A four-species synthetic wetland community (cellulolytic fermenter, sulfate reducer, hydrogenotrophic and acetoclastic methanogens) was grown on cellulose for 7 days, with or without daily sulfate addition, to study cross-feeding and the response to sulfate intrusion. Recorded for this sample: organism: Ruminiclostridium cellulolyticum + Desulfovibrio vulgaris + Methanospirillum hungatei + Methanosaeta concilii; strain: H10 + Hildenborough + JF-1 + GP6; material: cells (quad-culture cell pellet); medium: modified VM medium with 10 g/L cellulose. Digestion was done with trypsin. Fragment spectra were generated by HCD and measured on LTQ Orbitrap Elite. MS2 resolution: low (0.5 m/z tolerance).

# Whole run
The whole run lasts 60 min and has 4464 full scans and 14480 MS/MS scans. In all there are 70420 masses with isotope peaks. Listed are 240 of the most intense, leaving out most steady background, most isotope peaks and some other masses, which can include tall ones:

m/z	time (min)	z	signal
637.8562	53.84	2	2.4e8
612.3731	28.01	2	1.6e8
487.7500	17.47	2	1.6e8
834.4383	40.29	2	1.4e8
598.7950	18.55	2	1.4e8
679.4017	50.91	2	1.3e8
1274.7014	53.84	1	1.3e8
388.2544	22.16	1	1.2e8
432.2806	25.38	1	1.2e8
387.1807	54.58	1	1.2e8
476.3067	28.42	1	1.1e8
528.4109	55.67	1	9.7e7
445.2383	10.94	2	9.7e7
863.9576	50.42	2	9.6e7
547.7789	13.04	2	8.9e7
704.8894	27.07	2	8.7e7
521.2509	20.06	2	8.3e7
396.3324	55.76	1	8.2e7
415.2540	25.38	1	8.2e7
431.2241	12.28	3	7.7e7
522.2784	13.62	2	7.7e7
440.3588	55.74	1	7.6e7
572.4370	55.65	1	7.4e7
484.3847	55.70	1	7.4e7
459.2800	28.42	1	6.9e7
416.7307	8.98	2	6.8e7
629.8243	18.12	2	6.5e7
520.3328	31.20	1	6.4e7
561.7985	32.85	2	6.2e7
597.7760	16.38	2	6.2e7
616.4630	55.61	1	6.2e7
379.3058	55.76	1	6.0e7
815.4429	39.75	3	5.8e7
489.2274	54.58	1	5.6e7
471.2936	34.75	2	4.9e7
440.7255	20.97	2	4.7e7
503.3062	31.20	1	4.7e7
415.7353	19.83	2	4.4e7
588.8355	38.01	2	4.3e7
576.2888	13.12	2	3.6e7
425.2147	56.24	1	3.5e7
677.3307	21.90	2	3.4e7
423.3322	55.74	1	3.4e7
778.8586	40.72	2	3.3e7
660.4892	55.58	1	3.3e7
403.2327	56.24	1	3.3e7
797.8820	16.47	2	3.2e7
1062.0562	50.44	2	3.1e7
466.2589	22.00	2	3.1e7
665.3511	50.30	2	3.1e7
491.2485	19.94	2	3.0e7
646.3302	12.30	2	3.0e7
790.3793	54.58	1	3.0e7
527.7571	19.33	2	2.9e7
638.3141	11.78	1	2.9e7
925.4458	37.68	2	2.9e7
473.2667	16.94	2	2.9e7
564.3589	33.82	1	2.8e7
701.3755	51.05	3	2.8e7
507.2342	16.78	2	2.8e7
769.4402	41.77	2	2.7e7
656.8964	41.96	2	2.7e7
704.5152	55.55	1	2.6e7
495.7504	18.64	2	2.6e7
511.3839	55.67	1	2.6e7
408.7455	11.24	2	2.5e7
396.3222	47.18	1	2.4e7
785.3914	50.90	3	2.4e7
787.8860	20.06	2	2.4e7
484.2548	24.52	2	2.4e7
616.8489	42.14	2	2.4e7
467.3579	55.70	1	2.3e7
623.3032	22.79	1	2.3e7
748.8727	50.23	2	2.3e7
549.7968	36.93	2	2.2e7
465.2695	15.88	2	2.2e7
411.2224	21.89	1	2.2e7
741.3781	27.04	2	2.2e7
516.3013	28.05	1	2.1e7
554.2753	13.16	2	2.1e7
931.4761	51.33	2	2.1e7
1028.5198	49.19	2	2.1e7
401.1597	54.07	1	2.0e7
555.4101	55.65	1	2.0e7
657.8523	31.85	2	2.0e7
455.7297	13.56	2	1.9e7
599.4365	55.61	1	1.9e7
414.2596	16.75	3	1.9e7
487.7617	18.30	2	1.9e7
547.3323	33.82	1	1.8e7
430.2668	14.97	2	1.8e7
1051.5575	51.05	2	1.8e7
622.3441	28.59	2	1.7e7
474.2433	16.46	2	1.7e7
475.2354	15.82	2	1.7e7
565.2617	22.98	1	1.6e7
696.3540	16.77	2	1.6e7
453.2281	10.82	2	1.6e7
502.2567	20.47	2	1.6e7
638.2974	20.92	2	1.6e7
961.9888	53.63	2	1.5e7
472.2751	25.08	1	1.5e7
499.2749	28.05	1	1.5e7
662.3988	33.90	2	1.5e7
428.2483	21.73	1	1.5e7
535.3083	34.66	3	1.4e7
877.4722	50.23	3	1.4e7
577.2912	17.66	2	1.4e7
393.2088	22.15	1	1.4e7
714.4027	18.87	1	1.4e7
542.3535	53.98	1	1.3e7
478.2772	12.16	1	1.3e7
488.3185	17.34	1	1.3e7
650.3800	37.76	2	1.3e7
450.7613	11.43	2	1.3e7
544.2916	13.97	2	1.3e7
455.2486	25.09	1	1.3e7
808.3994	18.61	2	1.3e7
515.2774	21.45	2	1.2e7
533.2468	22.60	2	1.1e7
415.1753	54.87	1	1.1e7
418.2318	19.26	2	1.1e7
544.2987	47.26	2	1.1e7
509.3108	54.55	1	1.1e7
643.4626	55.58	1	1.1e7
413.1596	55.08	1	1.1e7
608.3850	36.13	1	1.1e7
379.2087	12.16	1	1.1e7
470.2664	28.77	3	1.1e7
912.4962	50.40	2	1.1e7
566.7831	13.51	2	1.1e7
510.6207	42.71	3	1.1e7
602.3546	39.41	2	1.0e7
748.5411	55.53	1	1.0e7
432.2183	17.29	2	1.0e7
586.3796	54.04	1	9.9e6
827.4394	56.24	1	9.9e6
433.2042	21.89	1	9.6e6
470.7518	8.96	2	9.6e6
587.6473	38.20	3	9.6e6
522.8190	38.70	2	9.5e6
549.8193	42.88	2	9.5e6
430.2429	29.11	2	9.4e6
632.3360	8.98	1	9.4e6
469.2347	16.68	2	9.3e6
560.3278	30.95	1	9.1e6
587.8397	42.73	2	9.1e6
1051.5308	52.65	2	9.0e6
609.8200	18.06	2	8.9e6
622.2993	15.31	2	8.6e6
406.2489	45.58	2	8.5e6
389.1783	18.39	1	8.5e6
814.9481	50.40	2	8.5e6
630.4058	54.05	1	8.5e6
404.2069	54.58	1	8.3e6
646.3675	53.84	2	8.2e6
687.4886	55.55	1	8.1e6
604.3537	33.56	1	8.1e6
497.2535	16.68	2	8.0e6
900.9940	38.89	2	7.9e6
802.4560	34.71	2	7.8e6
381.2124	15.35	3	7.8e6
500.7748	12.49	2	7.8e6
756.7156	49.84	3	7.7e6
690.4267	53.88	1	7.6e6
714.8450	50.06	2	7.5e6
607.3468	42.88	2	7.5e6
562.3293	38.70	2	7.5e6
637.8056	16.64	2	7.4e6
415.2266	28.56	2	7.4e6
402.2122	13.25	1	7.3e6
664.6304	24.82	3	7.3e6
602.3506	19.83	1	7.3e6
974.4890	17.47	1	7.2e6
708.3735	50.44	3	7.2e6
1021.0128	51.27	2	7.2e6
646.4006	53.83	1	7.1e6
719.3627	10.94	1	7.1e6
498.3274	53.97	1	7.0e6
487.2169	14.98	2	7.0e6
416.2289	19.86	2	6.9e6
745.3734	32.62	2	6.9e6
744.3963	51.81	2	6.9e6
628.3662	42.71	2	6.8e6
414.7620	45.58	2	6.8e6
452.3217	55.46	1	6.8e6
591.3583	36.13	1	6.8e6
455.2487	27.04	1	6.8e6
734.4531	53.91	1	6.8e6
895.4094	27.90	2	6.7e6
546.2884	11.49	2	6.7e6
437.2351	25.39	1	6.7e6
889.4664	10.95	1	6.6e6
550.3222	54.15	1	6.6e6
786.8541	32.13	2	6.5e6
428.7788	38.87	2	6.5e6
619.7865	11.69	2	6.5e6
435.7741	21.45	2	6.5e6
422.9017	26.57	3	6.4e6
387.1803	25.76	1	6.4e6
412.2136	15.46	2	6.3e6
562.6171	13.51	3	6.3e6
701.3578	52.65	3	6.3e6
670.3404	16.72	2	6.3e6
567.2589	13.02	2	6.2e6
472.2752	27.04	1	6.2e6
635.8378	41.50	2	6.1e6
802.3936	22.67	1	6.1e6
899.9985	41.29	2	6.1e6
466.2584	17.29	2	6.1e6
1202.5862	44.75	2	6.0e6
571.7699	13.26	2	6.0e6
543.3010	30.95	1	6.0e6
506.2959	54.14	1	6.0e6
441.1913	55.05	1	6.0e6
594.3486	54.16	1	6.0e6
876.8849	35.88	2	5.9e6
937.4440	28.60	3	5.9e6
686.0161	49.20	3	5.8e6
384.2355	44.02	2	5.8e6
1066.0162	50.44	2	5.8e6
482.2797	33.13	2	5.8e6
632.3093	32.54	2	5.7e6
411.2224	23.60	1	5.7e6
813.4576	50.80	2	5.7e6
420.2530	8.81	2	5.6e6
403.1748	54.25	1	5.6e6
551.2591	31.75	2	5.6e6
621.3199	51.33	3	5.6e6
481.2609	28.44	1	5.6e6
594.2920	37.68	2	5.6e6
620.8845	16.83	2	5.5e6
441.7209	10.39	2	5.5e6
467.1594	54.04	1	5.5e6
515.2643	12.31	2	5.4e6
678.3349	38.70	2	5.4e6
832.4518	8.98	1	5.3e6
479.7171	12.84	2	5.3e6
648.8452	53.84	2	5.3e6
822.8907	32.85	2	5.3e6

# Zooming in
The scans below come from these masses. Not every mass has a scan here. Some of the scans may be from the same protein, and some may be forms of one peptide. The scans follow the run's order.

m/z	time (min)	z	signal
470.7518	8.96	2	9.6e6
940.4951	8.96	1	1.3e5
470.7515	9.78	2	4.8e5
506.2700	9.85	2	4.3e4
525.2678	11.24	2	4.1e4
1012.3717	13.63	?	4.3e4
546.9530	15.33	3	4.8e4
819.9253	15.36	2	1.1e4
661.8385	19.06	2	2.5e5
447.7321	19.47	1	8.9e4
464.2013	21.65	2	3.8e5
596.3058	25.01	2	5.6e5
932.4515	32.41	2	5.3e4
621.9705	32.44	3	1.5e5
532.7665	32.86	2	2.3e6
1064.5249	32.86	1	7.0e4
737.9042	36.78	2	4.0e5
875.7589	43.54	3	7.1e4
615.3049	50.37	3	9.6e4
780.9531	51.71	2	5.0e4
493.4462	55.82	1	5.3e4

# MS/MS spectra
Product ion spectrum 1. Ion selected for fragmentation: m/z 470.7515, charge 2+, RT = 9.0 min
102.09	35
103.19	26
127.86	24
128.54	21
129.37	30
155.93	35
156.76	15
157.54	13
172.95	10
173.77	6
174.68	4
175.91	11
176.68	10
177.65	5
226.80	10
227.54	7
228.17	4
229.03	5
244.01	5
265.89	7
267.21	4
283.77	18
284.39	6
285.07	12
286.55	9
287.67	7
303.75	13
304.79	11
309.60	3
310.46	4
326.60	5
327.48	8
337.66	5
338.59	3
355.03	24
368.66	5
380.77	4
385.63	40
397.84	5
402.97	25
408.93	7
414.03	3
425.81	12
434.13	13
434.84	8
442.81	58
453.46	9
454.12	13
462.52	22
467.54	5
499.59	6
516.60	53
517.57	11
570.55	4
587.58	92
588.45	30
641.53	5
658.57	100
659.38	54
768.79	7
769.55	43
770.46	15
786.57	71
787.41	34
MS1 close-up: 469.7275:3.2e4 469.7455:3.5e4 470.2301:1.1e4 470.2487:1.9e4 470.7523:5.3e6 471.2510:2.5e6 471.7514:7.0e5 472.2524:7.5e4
Suggested sequence: GPQAANVQR
Probability: 95%
Other possibilities: -
From: Cold-shock DNA-binding domain protein (Ccel_2901, B8I895)
Peak assignments: 516.60 y4+, 587.58 y5+, 658.57 y6+, 786.57 y7+, 499.59 y4-NH3+, 570.55 y5-NH3+, 641.53 y6-NH3+, 517.57 y4+ iso1, 588.45 y5+ iso1, 659.38 y6+ iso1, 787.41 y7+ iso1

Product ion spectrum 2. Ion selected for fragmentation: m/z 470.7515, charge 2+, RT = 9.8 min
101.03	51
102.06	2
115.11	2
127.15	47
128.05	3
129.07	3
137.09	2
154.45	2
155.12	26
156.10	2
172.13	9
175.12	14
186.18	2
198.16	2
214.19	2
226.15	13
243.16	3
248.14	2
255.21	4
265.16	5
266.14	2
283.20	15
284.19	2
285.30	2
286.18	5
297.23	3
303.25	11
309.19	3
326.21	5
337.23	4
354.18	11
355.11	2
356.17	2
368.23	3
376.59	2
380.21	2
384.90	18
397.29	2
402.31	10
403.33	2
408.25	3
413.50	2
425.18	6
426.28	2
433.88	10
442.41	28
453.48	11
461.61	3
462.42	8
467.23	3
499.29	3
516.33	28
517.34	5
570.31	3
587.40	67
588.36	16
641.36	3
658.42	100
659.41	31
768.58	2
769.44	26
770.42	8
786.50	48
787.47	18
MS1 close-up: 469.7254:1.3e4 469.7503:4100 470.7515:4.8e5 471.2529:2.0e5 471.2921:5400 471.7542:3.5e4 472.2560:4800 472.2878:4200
The same precursor as scan 1. Shared peaks include that scan's y4+, y5+, y6+ and y7+.
Suggested sequence: GPQAANVQR
Probability: 99%
Other possibilities: -
From: Cold-shock DNA-binding domain protein (Ccel_2901, B8I895)
Peak assignments: 175.12 y1+, 303.25 y2+, 402.31 y3+, 516.33 y4+, 587.40 y5+, 658.42 y6+, 786.50 y7+, 442.41 y8++, 155.12 b2+, 283.20 b3+, 354.18 b4+, 425.18 b5+, 285.30 y2-H2O+, 286.18 y2-NH3+, 499.29 y4-NH3+, 570.31 y5-NH3+, 641.36 y6-NH3+, 769.44 y7-NH3+, 137.09 b2-H2O+, 265.16 b3-H2O+, 337.23 b4-NH3+, 408.25 b5-NH3+, 127.15 a2+, 255.21 a3+, 326.21 a4+, 355.11 b4+ iso1, 403.33 y3+ iso1, 426.28 b5+ iso1, 517.34 y4+ iso1, 588.36 y5+ iso1, 659.41 y6+ iso1, 770.42 y7-NH3+ iso1, 787.47 y7+ iso1

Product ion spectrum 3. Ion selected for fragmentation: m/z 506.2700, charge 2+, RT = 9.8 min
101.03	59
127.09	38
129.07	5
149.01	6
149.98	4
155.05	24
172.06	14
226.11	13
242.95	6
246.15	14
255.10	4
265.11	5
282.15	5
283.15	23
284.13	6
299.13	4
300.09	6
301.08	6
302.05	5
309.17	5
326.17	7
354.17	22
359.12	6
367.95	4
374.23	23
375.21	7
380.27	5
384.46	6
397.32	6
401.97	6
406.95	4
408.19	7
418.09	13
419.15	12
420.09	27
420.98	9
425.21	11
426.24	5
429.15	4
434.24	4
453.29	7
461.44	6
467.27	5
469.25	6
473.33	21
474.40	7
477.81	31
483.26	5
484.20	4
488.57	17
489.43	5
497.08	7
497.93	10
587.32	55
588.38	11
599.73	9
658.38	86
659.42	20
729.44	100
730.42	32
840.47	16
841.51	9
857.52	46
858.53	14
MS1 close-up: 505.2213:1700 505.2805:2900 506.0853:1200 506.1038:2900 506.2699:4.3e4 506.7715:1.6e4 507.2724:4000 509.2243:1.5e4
Against scan 1, the neutral mass is about 71.04 Da heavier. Shifted by that mass: that scan's y4+ to 587.32 (y5+ here), y5+ to 658.38 (y6+ here), y6+ to 729.44 (y7+ here), y7+ to 857.52 (y8+ here).
Suggested sequence: GPQAANVQRA
Probability: 99%
Other possibilities: -
From: Cold-shock DNA-binding domain protein (Ccel_2901, B8I895)
Peak assignments: 246.15 y2+, 374.23 y3+, 473.33 y4+, 587.32 y5+, 658.38 y6+, 729.44 y7+, 857.52 y8+, 477.81 y9++, 155.05 b2+, 283.15 b3+, 354.17 b4+, 425.21 b5+, 840.47 y8-NH3+, 265.11 b3-H2O+, 408.19 b5-NH3+, 127.09 a2+, 255.10 a3+, 326.17 a4+, 375.21 y3+ iso1, 474.40 y4+ iso1, 588.38 y5+ iso1, 659.42 y6+ iso1, 730.42 y7+ iso1, 841.51 y8-NH3+ iso1, 858.53 y8+ iso1

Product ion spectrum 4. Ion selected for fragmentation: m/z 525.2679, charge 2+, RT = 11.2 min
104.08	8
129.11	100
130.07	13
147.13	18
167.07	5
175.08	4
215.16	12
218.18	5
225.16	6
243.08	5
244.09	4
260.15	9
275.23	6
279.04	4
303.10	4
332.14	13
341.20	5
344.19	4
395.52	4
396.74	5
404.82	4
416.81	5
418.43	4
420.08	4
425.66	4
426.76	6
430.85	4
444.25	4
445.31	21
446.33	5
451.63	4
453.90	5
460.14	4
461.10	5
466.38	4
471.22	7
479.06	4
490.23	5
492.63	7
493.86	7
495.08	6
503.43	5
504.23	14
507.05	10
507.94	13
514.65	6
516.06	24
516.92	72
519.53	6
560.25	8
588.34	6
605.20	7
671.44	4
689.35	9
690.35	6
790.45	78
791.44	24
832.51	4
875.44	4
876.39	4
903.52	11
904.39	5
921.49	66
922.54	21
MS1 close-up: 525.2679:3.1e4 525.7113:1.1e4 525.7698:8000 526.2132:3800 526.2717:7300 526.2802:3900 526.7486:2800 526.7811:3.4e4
Suggested sequence: KMTEDLGGAK
Probability: 99%
Other possibilities: -
From: Tryptophan synthase beta chain (trpB, B8I0V2)
Peak assignments: 147.13 y1+, 218.18 y2+, 275.23 y3+, 332.14 y4+, 445.31 y5+, 560.25 y6+, 689.35 y7+, 790.45 y8+, 921.49 y9+, 260.15 b2+, 490.23 b4+, 605.20 b5+, 832.51 b8+, 903.52 b9+, 129.11 y1-H2O+, 671.44 y7-H2O+, 243.08 b2-NH3+, 344.19 b3-NH3+, 588.34 b5-NH3+, 875.44 a9+, 516.06 parent-H2O++, 104.08 imm(M), 446.33 y5+ iso1, 791.44 y8+ iso1, 922.54 y9+ iso1

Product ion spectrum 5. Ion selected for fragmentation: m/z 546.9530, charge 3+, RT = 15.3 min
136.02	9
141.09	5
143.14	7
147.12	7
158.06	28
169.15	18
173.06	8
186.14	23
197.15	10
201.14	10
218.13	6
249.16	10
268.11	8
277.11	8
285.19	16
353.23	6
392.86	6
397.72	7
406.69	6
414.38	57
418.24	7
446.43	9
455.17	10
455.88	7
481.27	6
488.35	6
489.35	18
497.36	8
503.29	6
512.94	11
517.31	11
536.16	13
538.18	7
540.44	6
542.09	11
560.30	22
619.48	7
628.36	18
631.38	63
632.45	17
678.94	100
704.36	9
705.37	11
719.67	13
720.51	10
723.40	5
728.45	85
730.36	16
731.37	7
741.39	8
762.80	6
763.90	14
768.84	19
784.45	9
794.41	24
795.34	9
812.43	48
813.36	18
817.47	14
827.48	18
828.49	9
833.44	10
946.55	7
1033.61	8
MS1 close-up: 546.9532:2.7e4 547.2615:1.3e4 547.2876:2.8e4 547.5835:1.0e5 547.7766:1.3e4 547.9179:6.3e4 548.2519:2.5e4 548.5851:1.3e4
Suggested sequence: EAPRAESAPVAAAAEAK
Probability: 99%
Other possibilities: -
From: Lipopolysaccharide assembly protein A domain-containing protein (DVU_1651, Q72BI5, Nitratidesulfovibrio vulgaris)
Peak assignments: 147.12 y1+, 218.13 y2+, 418.24 y4+, 489.35 y5+, 560.30 y6+, 631.38 y7+, 730.36 y8+, 827.48 y9+, 414.38 y9++, 201.14 b2+, 741.39 b7+, 812.43 b8+, 406.69 b8++, 455.17 b9++, 540.44 b11++, 723.40 b7-H2O+, 794.41 b8-H2O+, 397.72 b8-H2O++, 446.43 b9-H2O++, 173.06 a2+, 497.36 a5+, 632.45 y7+ iso1, 731.37 y8+ iso1, 795.34 b8-H2O+ iso1, 813.36 b8+ iso1, 828.49 y9+ iso1

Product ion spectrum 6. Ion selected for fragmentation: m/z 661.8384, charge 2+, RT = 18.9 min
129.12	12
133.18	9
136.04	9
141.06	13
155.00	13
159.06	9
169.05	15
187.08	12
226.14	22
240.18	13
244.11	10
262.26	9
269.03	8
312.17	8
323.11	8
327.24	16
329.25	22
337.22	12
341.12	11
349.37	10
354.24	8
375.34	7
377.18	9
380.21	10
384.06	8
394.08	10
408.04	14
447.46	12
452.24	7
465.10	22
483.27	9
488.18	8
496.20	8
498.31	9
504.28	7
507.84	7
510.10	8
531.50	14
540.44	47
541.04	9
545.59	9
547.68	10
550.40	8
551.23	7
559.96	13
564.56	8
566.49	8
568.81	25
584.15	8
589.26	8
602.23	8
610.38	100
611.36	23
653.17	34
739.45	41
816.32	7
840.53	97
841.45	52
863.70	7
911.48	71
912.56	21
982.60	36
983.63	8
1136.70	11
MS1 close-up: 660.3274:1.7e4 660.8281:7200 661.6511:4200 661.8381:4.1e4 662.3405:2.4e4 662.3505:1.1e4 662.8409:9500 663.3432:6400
Suggested sequence: GEGPAATEPAIGPR
Probability: 99%
Other possibilities: -
From: Glycoside hydrolase family 43 (Ccel_2614, B8I6V0)
Peak assignments: 329.25 y3+, 610.38 y6+, 739.45 y7+, 840.53 y8+, 911.48 y9+, 982.60 y10+, 540.44 y11++, 1136.70 y12+, 568.81 y12++, 187.08 b2+, 244.11 b3+, 341.12 b4+, 483.27 b6+, 312.17 y3-NH3+, 447.46 y9-H2O++, 531.50 y11-H2O++, 169.05 b2-H2O+, 226.14 b3-H2O+, 323.11 b4-H2O+, 159.06 a2+, 653.17 parent-H2O++, 611.36 y6+ iso1, 841.45 y8+ iso1, 912.56 y9+ iso1, 983.63 y10+ iso1

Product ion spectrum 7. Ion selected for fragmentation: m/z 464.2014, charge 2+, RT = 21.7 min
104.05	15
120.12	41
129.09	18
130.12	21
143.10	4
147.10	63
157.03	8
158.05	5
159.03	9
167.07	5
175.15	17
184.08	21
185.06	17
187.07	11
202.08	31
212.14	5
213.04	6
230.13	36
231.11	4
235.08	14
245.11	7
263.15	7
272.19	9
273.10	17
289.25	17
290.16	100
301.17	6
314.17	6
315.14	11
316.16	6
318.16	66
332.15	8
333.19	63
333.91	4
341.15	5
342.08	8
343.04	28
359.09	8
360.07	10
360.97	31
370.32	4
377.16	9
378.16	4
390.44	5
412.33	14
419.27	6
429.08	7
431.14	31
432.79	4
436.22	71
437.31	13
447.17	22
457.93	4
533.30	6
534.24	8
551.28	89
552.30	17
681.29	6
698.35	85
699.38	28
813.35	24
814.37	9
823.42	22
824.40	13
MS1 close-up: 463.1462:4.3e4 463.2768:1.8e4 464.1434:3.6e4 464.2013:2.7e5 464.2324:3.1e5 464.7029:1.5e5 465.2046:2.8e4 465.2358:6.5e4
Suggested sequence: NDFDFNR
Probability: 99%
Other possibilities: -
From: Tryptophan synthase beta chain (trpB, B8I0V2)
Peak assignments: 175.15 y1+, 289.25 y2+, 436.22 y3+, 551.28 y4+, 698.35 y5+, 813.35 y6+, 230.13 b2+, 377.16 b3+, 272.19 y2-NH3+, 419.27 y3-NH3+, 533.30 y4-H2O+, 534.24 y4-NH3+, 681.29 y5-NH3+, 212.14 b2-H2O+, 213.04 b2-NH3+, 359.09 b3-H2O+, 360.07 b3-NH3+, 202.08 a2+, 120.12 imm(F), 437.31 y3+ iso1, 552.30 y4+ iso1, 699.38 y5+ iso1, 814.37 y6+ iso1

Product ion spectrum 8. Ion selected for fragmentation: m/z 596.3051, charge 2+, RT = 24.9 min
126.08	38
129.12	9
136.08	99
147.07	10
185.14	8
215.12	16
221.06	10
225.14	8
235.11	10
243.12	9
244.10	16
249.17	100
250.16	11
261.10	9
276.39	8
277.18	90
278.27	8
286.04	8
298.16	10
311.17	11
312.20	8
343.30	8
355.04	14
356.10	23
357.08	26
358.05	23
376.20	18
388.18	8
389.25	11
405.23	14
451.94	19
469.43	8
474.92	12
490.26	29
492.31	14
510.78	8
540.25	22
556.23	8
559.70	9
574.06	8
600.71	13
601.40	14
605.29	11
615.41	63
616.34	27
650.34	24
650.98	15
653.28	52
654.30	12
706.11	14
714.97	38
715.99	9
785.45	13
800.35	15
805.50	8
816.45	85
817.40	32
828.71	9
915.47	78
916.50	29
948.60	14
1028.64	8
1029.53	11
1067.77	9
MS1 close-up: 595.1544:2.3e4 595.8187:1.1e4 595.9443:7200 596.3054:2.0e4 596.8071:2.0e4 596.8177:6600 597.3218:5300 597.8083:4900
Suggested sequence: YLVYYTGANK
Probability: 99%
Other possibilities: -
From: Carbohydrate binding family 6 (Ccel_1240, B8I0M1)
Peak assignments: 147.07 y1+, 261.10 y2+, 389.25 y4+, 490.26 y5+, 653.28 y6+, 816.45 y7+, 915.47 y8+, 1028.64 y9+, 277.18 b2+, 376.20 b3+, 129.12 y1-H2O+, 243.12 y2-H2O+, 244.10 y2-NH3+, 785.45 b6-H2O+, 249.17 a2+, 654.30 y6+ iso1, 817.40 y7+ iso1, 916.50 y8+ iso1

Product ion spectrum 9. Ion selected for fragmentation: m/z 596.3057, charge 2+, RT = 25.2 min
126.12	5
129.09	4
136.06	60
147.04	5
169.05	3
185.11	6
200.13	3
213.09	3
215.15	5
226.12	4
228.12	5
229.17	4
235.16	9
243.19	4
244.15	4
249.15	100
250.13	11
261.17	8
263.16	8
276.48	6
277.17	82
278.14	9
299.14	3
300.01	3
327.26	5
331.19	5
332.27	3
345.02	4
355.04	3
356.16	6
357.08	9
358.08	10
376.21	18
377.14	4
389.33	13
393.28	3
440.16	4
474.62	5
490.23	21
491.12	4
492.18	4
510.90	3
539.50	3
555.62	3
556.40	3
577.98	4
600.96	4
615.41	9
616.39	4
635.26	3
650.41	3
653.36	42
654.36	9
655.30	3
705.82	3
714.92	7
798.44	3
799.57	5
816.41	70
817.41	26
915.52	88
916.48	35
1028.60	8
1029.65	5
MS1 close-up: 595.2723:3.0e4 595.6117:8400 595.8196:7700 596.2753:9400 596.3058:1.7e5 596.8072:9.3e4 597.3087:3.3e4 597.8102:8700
Same precursor as scan 8 and at about the same time. Shared peaks include that scan's y1+, y2+, y4+, y5+, y6+, y7+, y8+ and y9+.
Suggested sequence: YLVYYTGANK
Probability: 99%
Other possibilities: -
From: Carbohydrate binding family 6 (Ccel_1240, B8I0M1)
Peak assignments: 147.04 y1+, 261.17 y2+, 389.33 y4+, 490.23 y5+, 653.36 y6+, 327.26 y6++, 816.41 y7+, 915.52 y8+, 1028.60 y9+, 277.17 b2+, 376.21 b3+, 129.09 y1-H2O+, 243.19 y2-H2O+, 244.15 y2-NH3+, 635.26 y6-H2O+, 798.44 y7-H2O+, 358.08 b3-H2O+, 249.15 a2+, 377.14 b3+ iso1, 491.12 y5+ iso1, 654.36 y6+ iso1, 817.41 y7+ iso1, 916.48 y8+ iso1, 1029.65 y9+ iso1

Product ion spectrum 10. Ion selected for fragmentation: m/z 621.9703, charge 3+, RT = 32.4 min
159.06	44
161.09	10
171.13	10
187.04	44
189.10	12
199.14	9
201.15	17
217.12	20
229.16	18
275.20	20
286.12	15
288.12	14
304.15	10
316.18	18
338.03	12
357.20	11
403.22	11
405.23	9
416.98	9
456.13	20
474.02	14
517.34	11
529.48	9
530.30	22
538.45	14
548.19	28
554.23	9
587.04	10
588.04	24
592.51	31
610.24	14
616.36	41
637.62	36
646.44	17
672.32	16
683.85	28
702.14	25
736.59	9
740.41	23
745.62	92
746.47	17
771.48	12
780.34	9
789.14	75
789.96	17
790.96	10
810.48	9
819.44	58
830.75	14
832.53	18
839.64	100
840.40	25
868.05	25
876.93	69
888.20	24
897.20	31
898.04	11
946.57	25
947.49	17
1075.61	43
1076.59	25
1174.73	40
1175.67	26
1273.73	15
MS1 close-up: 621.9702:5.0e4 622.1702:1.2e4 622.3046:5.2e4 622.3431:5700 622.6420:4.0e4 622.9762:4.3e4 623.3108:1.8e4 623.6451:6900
Suggested sequence: ADTSSEVVENWEEIKK
Probability: 99%
Other possibilities: -
From: MazG family protein (Ccel_3086, B8I052)
Peak assignments: 275.20 y2+, 517.34 y4+, 646.44 y5+, 832.53 y6+, 416.98 y6++, 946.57 y7+, 474.02 y7++, 1075.61 y8+, 538.45 y8++, 1174.73 y9+, 588.04 y9++, 1273.73 y10+, 637.62 y10++, 702.14 y11++, 745.62 y12++, 789.14 y13++, 839.64 y14++, 897.20 y15++, 187.04 b2+, 288.12 b3+, 610.24 b11++, 736.59 y12-H2O++, 357.20 b4-H2O+, 672.32 b7-H2O+, 616.36 parent-H2O+++, 159.06 imm(W), 947.49 y7+ iso1, 1076.59 y8+ iso1, 1175.67 y9+ iso1

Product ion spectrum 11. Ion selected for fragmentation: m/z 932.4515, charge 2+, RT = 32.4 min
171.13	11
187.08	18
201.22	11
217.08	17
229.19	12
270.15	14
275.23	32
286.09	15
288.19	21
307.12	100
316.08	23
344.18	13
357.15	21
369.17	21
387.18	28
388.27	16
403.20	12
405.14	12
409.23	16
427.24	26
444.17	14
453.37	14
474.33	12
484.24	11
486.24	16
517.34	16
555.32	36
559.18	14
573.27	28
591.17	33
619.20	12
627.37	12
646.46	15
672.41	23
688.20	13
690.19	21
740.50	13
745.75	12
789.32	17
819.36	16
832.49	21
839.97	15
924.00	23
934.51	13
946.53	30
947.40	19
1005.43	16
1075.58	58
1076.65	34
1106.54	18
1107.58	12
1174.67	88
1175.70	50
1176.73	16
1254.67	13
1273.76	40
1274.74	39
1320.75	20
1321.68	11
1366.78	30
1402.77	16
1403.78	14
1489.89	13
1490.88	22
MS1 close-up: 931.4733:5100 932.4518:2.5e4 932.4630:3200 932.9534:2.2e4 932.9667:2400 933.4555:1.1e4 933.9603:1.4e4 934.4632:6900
The same neutral mass as scan 10, at another charge and at about the same time. The peaks in common include scan 10's y2+, y4+, y5+, y6+, y7+, y8+, y9+ and y10+.
Suggested sequence: ADTSSEVVENWEEIKK
Probability: 99%
Other possibilities: -
From: MazG family protein (Ccel_3086, B8I052)
Peak assignments: 275.23 y2+, 388.27 y3+, 517.34 y4+, 646.46 y5+, 832.49 y6+, 946.53 y7+, 1075.58 y8+, 1174.67 y9+, 1273.76 y10+, 1402.77 y11+, 1489.89 y12+, 187.08 b2+, 288.19 b3+, 591.17 b6+, 690.19 b7+, 789.32 b8+, 270.15 b3-H2O+, 357.15 b4-H2O+, 444.17 b5-H2O+, 573.27 b6-H2O+, 672.41 b7-H2O+, 947.40 y7+ iso1, 1076.65 y8+ iso1, 1175.70 y9+ iso1, 1274.74 y10+ iso1, 1403.78 y11+ iso1

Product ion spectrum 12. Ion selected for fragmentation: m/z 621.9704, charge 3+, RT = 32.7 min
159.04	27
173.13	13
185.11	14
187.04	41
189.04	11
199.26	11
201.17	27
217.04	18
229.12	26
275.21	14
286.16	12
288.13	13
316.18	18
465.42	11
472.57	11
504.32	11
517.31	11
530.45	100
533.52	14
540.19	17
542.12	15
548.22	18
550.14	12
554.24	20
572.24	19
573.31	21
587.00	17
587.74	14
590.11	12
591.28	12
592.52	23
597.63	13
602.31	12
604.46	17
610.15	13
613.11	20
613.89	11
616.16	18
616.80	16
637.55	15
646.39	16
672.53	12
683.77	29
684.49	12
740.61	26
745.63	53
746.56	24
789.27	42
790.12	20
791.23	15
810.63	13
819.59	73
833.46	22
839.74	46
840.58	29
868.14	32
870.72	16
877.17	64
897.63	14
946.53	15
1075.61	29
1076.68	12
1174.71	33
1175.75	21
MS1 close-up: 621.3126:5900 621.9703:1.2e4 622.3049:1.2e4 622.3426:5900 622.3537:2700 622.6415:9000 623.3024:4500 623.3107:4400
Same precursor as scan 10 and at about the same time. Recurring here: that scan's y5+, y7+, y8+, y9+, y9++, y10++, y12++ and y14++.
Suggested sequence: ADTSSEVVENWEEIKK
Probability: 99%
Other possibilities: -
From: MazG family protein (Ccel_3086, B8I052)
Peak assignments: 275.21 y2+, 517.31 y4+, 646.39 y5+, 946.53 y7+, 1075.61 y8+, 1174.71 y9+, 587.74 y9++, 637.55 y10++, 745.63 y12++, 839.74 y14++, 187.04 b2+, 288.13 b3+, 610.15 b11++, 573.31 b6-H2O+, 789.27 y13++ or b8+, 616.16 parent-H2O+++, 159.04 imm(W), 1076.68 y8+ iso1, 1175.75 y9+ iso1

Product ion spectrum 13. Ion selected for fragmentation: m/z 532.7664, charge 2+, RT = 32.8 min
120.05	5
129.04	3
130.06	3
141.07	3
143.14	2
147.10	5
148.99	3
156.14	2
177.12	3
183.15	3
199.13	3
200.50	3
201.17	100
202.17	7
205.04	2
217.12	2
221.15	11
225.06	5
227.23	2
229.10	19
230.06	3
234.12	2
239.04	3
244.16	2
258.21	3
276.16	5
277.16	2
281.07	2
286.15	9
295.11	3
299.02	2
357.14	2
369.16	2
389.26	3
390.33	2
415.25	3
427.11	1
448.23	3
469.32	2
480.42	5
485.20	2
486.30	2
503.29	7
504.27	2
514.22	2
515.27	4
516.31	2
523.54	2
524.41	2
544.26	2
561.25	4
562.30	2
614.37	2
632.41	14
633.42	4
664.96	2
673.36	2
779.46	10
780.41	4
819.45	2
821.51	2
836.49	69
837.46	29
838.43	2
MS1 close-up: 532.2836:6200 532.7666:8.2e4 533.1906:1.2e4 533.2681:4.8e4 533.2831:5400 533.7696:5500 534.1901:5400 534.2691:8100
Suggested sequence: DLGFENIEK
Probability: 99%
Other possibilities: -
From: RNA methyltransferase, TrmH family, group 3 (Ccel_3320, B8I153)
Peak assignments: 147.10 y1+, 276.16 y2+, 389.26 y3+, 503.29 y4+, 632.41 y5+, 779.46 y6+, 836.49 y7+, 229.10 b2+, 286.15 b3+, 129.04 y1-H2O+, 130.06 y1-NH3+, 614.37 y5-H2O+, 415.25 b4-H2O+, 544.26 b5-H2O+, 201.17 a2+, 120.05 imm(F), 504.27 y4+ iso1, 633.42 y5+ iso1, 780.41 y6+ iso1, 837.46 y7+ iso1

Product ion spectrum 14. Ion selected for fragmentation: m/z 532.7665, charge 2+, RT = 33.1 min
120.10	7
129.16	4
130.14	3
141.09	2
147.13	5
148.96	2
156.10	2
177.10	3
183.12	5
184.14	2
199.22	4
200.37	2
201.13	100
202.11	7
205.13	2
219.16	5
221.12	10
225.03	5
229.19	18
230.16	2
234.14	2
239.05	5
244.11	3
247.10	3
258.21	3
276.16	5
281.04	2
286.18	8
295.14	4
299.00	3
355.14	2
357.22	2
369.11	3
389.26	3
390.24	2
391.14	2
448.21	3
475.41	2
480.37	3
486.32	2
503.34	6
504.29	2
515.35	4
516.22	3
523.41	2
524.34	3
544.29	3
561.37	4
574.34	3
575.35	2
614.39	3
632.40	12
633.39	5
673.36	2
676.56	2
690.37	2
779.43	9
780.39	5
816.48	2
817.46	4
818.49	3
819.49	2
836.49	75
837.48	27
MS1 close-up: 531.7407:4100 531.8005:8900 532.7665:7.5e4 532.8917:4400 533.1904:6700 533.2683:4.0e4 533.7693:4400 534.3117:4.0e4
The same precursor as scan 13 and at about the same time. Recurring here: scan 13's b3+, y1+, y2+, y3+, y4+, y5+, y6+ and y7+.
Suggested sequence: DLGFENIEK
Probability: 99%
Other possibilities: -
From: RNA methyltransferase, TrmH family, group 3 (Ccel_3320, B8I153)
Peak assignments: 147.13 y1+, 276.16 y2+, 389.26 y3+, 503.34 y4+, 632.40 y5+, 779.43 y6+, 836.49 y7+, 229.19 b2+, 286.18 b3+, 129.16 y1-H2O+, 486.32 y4-NH3+, 614.39 y5-H2O+, 544.29 b5-H2O+, 201.13 a2+, 120.10 imm(F), 504.29 y4+ iso1, 633.39 y5+ iso1, 780.39 y6+ iso1, 837.48 y7+ iso1

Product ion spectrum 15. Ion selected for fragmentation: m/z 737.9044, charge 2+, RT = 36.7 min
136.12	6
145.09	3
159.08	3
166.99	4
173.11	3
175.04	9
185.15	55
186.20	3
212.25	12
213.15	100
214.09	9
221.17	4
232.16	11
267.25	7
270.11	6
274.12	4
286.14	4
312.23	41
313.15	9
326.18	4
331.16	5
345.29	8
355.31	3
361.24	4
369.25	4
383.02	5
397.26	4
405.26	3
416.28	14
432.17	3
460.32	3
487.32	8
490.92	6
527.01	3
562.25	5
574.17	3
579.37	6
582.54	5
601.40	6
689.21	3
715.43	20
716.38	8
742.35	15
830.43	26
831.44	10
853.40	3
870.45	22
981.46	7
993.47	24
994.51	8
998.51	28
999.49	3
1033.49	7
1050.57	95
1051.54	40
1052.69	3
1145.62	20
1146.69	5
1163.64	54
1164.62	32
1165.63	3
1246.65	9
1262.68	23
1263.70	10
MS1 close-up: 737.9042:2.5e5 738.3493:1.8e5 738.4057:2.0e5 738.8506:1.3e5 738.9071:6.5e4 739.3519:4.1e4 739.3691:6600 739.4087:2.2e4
Suggested sequence: VLVLGYDNNAALGR
Probability: 99%
Other possibilities: -
From: Carbohydrate binding family 6 (Ccel_1240, B8I0M1)
Peak assignments: 175.04 y1+, 232.16 y2+, 345.29 y3+, 416.28 y4+, 487.32 y5+, 601.40 y6+, 715.43 y7+, 830.43 y8+, 993.47 y9+, 1050.57 y10+, 1163.64 y11+, 582.54 y11++, 1262.68 y12+, 213.15 b2+, 312.23 b3+, 1033.49 y10-NH3+, 1145.62 y11-H2O+, 742.35 b7-H2O+, 185.15 a2+, 397.26 a4+, 136.12 imm(Y), 716.38 y7+ iso1, 831.44 y8+ iso1, 994.51 y9+ iso1, 1051.54 y10+ iso1, 1146.69 y11-H2O+ iso1, 1164.62 y11+ iso1, 1263.70 y12+ iso1

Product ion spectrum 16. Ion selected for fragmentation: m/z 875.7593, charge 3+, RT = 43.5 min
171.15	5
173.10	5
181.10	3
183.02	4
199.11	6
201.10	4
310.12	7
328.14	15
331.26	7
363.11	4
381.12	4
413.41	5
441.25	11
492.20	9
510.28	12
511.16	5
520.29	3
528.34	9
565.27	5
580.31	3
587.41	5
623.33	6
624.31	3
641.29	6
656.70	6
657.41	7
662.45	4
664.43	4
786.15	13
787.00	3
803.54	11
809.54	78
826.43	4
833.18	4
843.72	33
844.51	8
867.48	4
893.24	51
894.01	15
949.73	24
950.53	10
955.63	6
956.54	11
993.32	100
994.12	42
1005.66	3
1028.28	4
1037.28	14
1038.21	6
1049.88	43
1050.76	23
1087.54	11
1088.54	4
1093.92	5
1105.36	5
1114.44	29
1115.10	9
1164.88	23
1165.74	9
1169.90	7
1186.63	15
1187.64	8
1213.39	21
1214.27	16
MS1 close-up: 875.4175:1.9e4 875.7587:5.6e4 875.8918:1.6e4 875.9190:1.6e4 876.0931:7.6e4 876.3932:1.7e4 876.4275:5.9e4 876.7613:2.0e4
Suggested sequence: EAPTEISIVDEEGNPILAGDEDRR
Probability: 90%
Other possibilities: -
From: Glycoside hydrolase family 43 (Ccel_2614, B8I6V0)
Peak assignments: 331.26 y2+, 786.15 y14++, 843.72 y15++, 893.24 y16++, 949.73 y17++, 993.32 y18++, 1049.88 y19++, 1114.44 y20++, 1164.88 y21++, 1213.39 y22++, 809.54 y22+++, 201.10 b2+, 528.34 b5+, 641.29 b6+, 183.02 b2-H2O+, 381.12 b4-H2O+, 510.28 b5-H2O+, 623.33 b6-H2O+, 173.10 a2+, 511.16 b5-H2O+ iso1

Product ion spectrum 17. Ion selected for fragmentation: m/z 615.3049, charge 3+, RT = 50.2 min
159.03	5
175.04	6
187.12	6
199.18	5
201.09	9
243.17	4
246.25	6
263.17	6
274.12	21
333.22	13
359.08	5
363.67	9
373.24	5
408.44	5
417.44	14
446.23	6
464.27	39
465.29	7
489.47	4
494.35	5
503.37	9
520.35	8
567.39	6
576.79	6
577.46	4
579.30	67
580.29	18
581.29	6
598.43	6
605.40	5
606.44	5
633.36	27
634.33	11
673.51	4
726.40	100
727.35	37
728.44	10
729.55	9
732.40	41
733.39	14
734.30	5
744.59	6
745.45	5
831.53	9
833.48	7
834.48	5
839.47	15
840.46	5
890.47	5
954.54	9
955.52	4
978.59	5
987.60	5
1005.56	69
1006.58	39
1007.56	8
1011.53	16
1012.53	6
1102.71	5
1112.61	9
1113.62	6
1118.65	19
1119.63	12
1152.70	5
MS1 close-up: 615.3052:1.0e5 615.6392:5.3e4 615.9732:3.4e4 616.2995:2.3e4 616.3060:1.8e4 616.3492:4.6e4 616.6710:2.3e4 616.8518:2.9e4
Suggested sequence: KGYNGLVTGDIFDMSAR
Probability: 99%
Other possibilities: -
From: ATP-dependent 6-phosphofructokinase (pfkA, B8I6U8)
Peak assignments: 246.25 y2+, 333.22 y3+, 464.27 y4+, 579.30 y5+, 726.40 y6+, 363.67 y6++, 839.47 y7+, 954.54 y8+, 1011.53 y9+, 1112.61 y10+, 520.35 b5+, 732.40 b7+, 833.48 b8+, 417.44 b8++, 890.47 b9+, 1005.56 b10+, 1118.65 b11+, 987.60 b10-H2O+, 494.35 b10-H2O++, 605.40 a6+, 503.37 b10++ or b5-NH3+, 633.36 b6+ or b12++, 465.29 y4+ iso1, 580.29 y5+ iso1, 727.35 y6+ iso1, 733.39 b7+ iso1, 840.46 y7+ iso1, 955.52 y8+ iso1, 1006.58 b10+ iso1, 1012.53 y9+ iso1, 1113.62 y10+ iso1, 1119.63 b11+ iso1

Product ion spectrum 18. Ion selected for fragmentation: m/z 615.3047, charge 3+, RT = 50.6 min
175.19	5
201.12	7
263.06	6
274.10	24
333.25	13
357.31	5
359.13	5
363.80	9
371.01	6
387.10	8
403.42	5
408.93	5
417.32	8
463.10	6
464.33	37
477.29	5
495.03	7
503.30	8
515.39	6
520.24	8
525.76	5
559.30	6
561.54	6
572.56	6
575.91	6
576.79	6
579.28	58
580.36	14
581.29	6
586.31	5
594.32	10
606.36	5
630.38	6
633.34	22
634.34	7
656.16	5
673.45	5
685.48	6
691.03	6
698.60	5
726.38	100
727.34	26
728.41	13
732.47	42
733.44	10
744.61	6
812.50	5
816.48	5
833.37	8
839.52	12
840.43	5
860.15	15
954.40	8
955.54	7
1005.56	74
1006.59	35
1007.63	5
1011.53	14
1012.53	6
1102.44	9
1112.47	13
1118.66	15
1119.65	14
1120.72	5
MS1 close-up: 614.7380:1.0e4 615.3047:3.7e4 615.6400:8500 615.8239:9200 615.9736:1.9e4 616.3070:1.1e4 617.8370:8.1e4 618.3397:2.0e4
Same precursor as scan 17 and at about the same time. Recurring here: that scan's y4+, y5+, y6+, y6++, y7+, y8+, y9+ and y10+.
Suggested sequence: KGYNGLVTGDIFDMSAR
Probability: 99%
Other possibilities: -
From: ATP-dependent 6-phosphofructokinase (pfkA, B8I6U8)
Peak assignments: 175.19 y1+, 333.25 y3+, 464.33 y4+, 579.28 y5+, 726.38 y6+, 363.80 y6++, 839.52 y7+, 954.40 y8+, 1011.53 y9+, 1112.47 y10+, 606.36 y11++, 520.24 b5+, 732.47 b7+, 833.37 b8+, 417.32 b8++, 1005.56 b10+, 1118.66 b11+, 691.03 b13++, 816.48 b8-NH3+, 503.30 b10++ or b5-NH3+, 633.34 b6+ or b12++, 580.36 y5+ iso1, 727.34 y6+ iso1, 733.44 b7+ iso1, 840.43 y7+ iso1, 1006.59 b10+ iso1, 1012.53 y9+ iso1

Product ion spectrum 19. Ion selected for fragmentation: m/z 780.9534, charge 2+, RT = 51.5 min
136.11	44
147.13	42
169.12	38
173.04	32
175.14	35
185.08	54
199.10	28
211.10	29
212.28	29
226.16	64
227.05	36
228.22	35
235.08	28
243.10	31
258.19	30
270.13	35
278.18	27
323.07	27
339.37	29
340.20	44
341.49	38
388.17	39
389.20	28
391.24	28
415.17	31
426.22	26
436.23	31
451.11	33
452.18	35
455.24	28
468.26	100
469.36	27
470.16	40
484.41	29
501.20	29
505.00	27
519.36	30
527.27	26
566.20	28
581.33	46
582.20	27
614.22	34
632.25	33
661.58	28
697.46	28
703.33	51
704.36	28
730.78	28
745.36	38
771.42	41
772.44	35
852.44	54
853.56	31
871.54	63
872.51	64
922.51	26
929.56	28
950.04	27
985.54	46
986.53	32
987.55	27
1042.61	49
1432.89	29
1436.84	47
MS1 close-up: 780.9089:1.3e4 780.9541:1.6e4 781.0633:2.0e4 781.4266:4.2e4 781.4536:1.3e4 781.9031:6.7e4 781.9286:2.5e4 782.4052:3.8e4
Suggested sequence: KNYIIILAEGVAEK
Probability: 99%
Other possibilities: -
From: ATP-dependent 6-phosphofructokinase (pfkA, B8I6U8)
Peak assignments: 147.13 y1+, 703.33 y7+, 1042.61 y10+, 1432.89 y13+, 243.10 b2+, 519.36 b4+, 745.36 b6+, 258.19 y2-H2O+, 226.16 b2-NH3+, 388.17 b3-H2O+, 501.20 b4-H2O+, 632.25 y6+ or b5+, 929.56 y9+ or b8+, 136.11 imm(Y), 704.36 y7+ iso1

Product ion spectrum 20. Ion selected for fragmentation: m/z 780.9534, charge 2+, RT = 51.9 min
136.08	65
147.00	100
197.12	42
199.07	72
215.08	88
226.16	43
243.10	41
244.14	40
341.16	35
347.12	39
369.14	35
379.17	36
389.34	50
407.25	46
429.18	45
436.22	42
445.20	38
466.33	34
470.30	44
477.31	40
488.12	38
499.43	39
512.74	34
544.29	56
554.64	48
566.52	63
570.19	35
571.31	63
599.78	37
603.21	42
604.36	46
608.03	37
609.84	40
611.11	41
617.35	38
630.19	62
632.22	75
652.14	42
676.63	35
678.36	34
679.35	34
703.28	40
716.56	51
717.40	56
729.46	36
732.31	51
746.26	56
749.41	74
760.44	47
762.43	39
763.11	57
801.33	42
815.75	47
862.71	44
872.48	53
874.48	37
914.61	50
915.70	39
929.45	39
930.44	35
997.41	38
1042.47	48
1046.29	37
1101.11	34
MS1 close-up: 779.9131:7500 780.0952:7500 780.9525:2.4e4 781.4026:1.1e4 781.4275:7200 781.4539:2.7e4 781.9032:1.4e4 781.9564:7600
The same precursor as scan 19 and at about the same time. Shared peaks include scan 19's b2+, y1+, y7+ and y10+.
Suggested sequence: KNYIIILAEGVAEK
Probability: 98%
Other possibilities: -
From: ATP-dependent 6-phosphofructokinase (pfkA, B8I6U8)
Peak assignments: 147.00 y1+, 347.12 y3+, 703.28 y7+, 929.45 y9+, 1042.47 y10+, 243.10 b2+, 215.08 a2+, 632.22 y6+ or b5+, 136.08 imm(Y)

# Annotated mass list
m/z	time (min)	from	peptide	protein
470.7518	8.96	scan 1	GPQAANVQR	Cold-shock DNA-binding domain protein (B8I895)
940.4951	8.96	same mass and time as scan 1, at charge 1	GPQAANVQR	Cold-shock DNA-binding domain protein (B8I895)
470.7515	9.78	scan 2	GPQAANVQR	Cold-shock DNA-binding domain protein (B8I895)
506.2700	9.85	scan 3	GPQAANVQRA	Cold-shock DNA-binding domain protein (B8I895)
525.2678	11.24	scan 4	KMTEDLGGAK	trpB
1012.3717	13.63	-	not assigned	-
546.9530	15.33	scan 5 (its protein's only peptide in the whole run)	EAPRAESAPVAAAAEAK	Lipopolysaccharide assembly protein A domain-containing protein (Q72BI5) (rests on one peptide)
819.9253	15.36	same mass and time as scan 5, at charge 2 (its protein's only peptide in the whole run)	EAPRAESAPVAAAAEAK	Lipopolysaccharide assembly protein A domain-containing protein (Q72BI5) (rests on one peptide)
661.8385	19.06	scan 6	GEGPAATEPAIGPR	Glycoside hydrolase family 43 (B8I6V0)
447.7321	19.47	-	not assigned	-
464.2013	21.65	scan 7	NDFDFNR	trpB
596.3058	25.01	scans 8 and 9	YLVYYTGANK	Carbohydrate binding family 6 (B8I0M1)
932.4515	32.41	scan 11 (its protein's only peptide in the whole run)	ADTSSEVVENWEEIKK	MazG family protein (B8I052) (rests on one peptide)
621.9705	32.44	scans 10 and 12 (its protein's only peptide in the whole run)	ADTSSEVVENWEEIKK	MazG family protein (B8I052) (rests on one peptide)
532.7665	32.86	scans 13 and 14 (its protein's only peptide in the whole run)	DLGFENIEK	RNA methyltransferase, TrmH family, group 3 (B8I153) (rests on one peptide)
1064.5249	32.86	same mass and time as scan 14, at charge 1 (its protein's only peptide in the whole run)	DLGFENIEK	RNA methyltransferase, TrmH family, group 3 (B8I153) (rests on one peptide)
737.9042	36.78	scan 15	VLVLGYDNNAALGR	Carbohydrate binding family 6 (B8I0M1)
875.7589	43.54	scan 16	EAPTEISIVDEEGNPILAGDEDRR	Glycoside hydrolase family 43 (B8I6V0)
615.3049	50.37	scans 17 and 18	KGYNGLVTGDIFDMSAR	pfkA
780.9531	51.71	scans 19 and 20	KNYIIILAEGVAEK	pfkA
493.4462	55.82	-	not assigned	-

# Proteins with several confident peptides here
- Scans 1, 2 and 3: 2 peptides of Cold-shock DNA-binding domain protein (Ccel_2901, B8I895). These scans cover residues 57-66 of its 66 residues.
- Scans 4 and 7: 2 peptides of Tryptophan synthase beta chain (trpB, B8I0V2). These scans cover residues 34-40 and 61-70 of its 394 residues.
- Scans 6 and 16: 2 peptides of Glycoside hydrolase family 43 (Ccel_2614, B8I6V0). These scans cover residues 174-187 and 200-223 of its 326 residues.
- Scans 8, 9 and 15: 2 peptides of Carbohydrate binding family 6 (Ccel_1240, B8I0M1). These scans cover residues 67-76 and 577-590 of its 780 residues.
- Scans 17, 18, 19 and 20: 2 peptides of ATP-dependent 6-phosphofructokinase (pfkA, B8I6U8). These scans cover residues 42-58 and 218-231 of its 327 residues.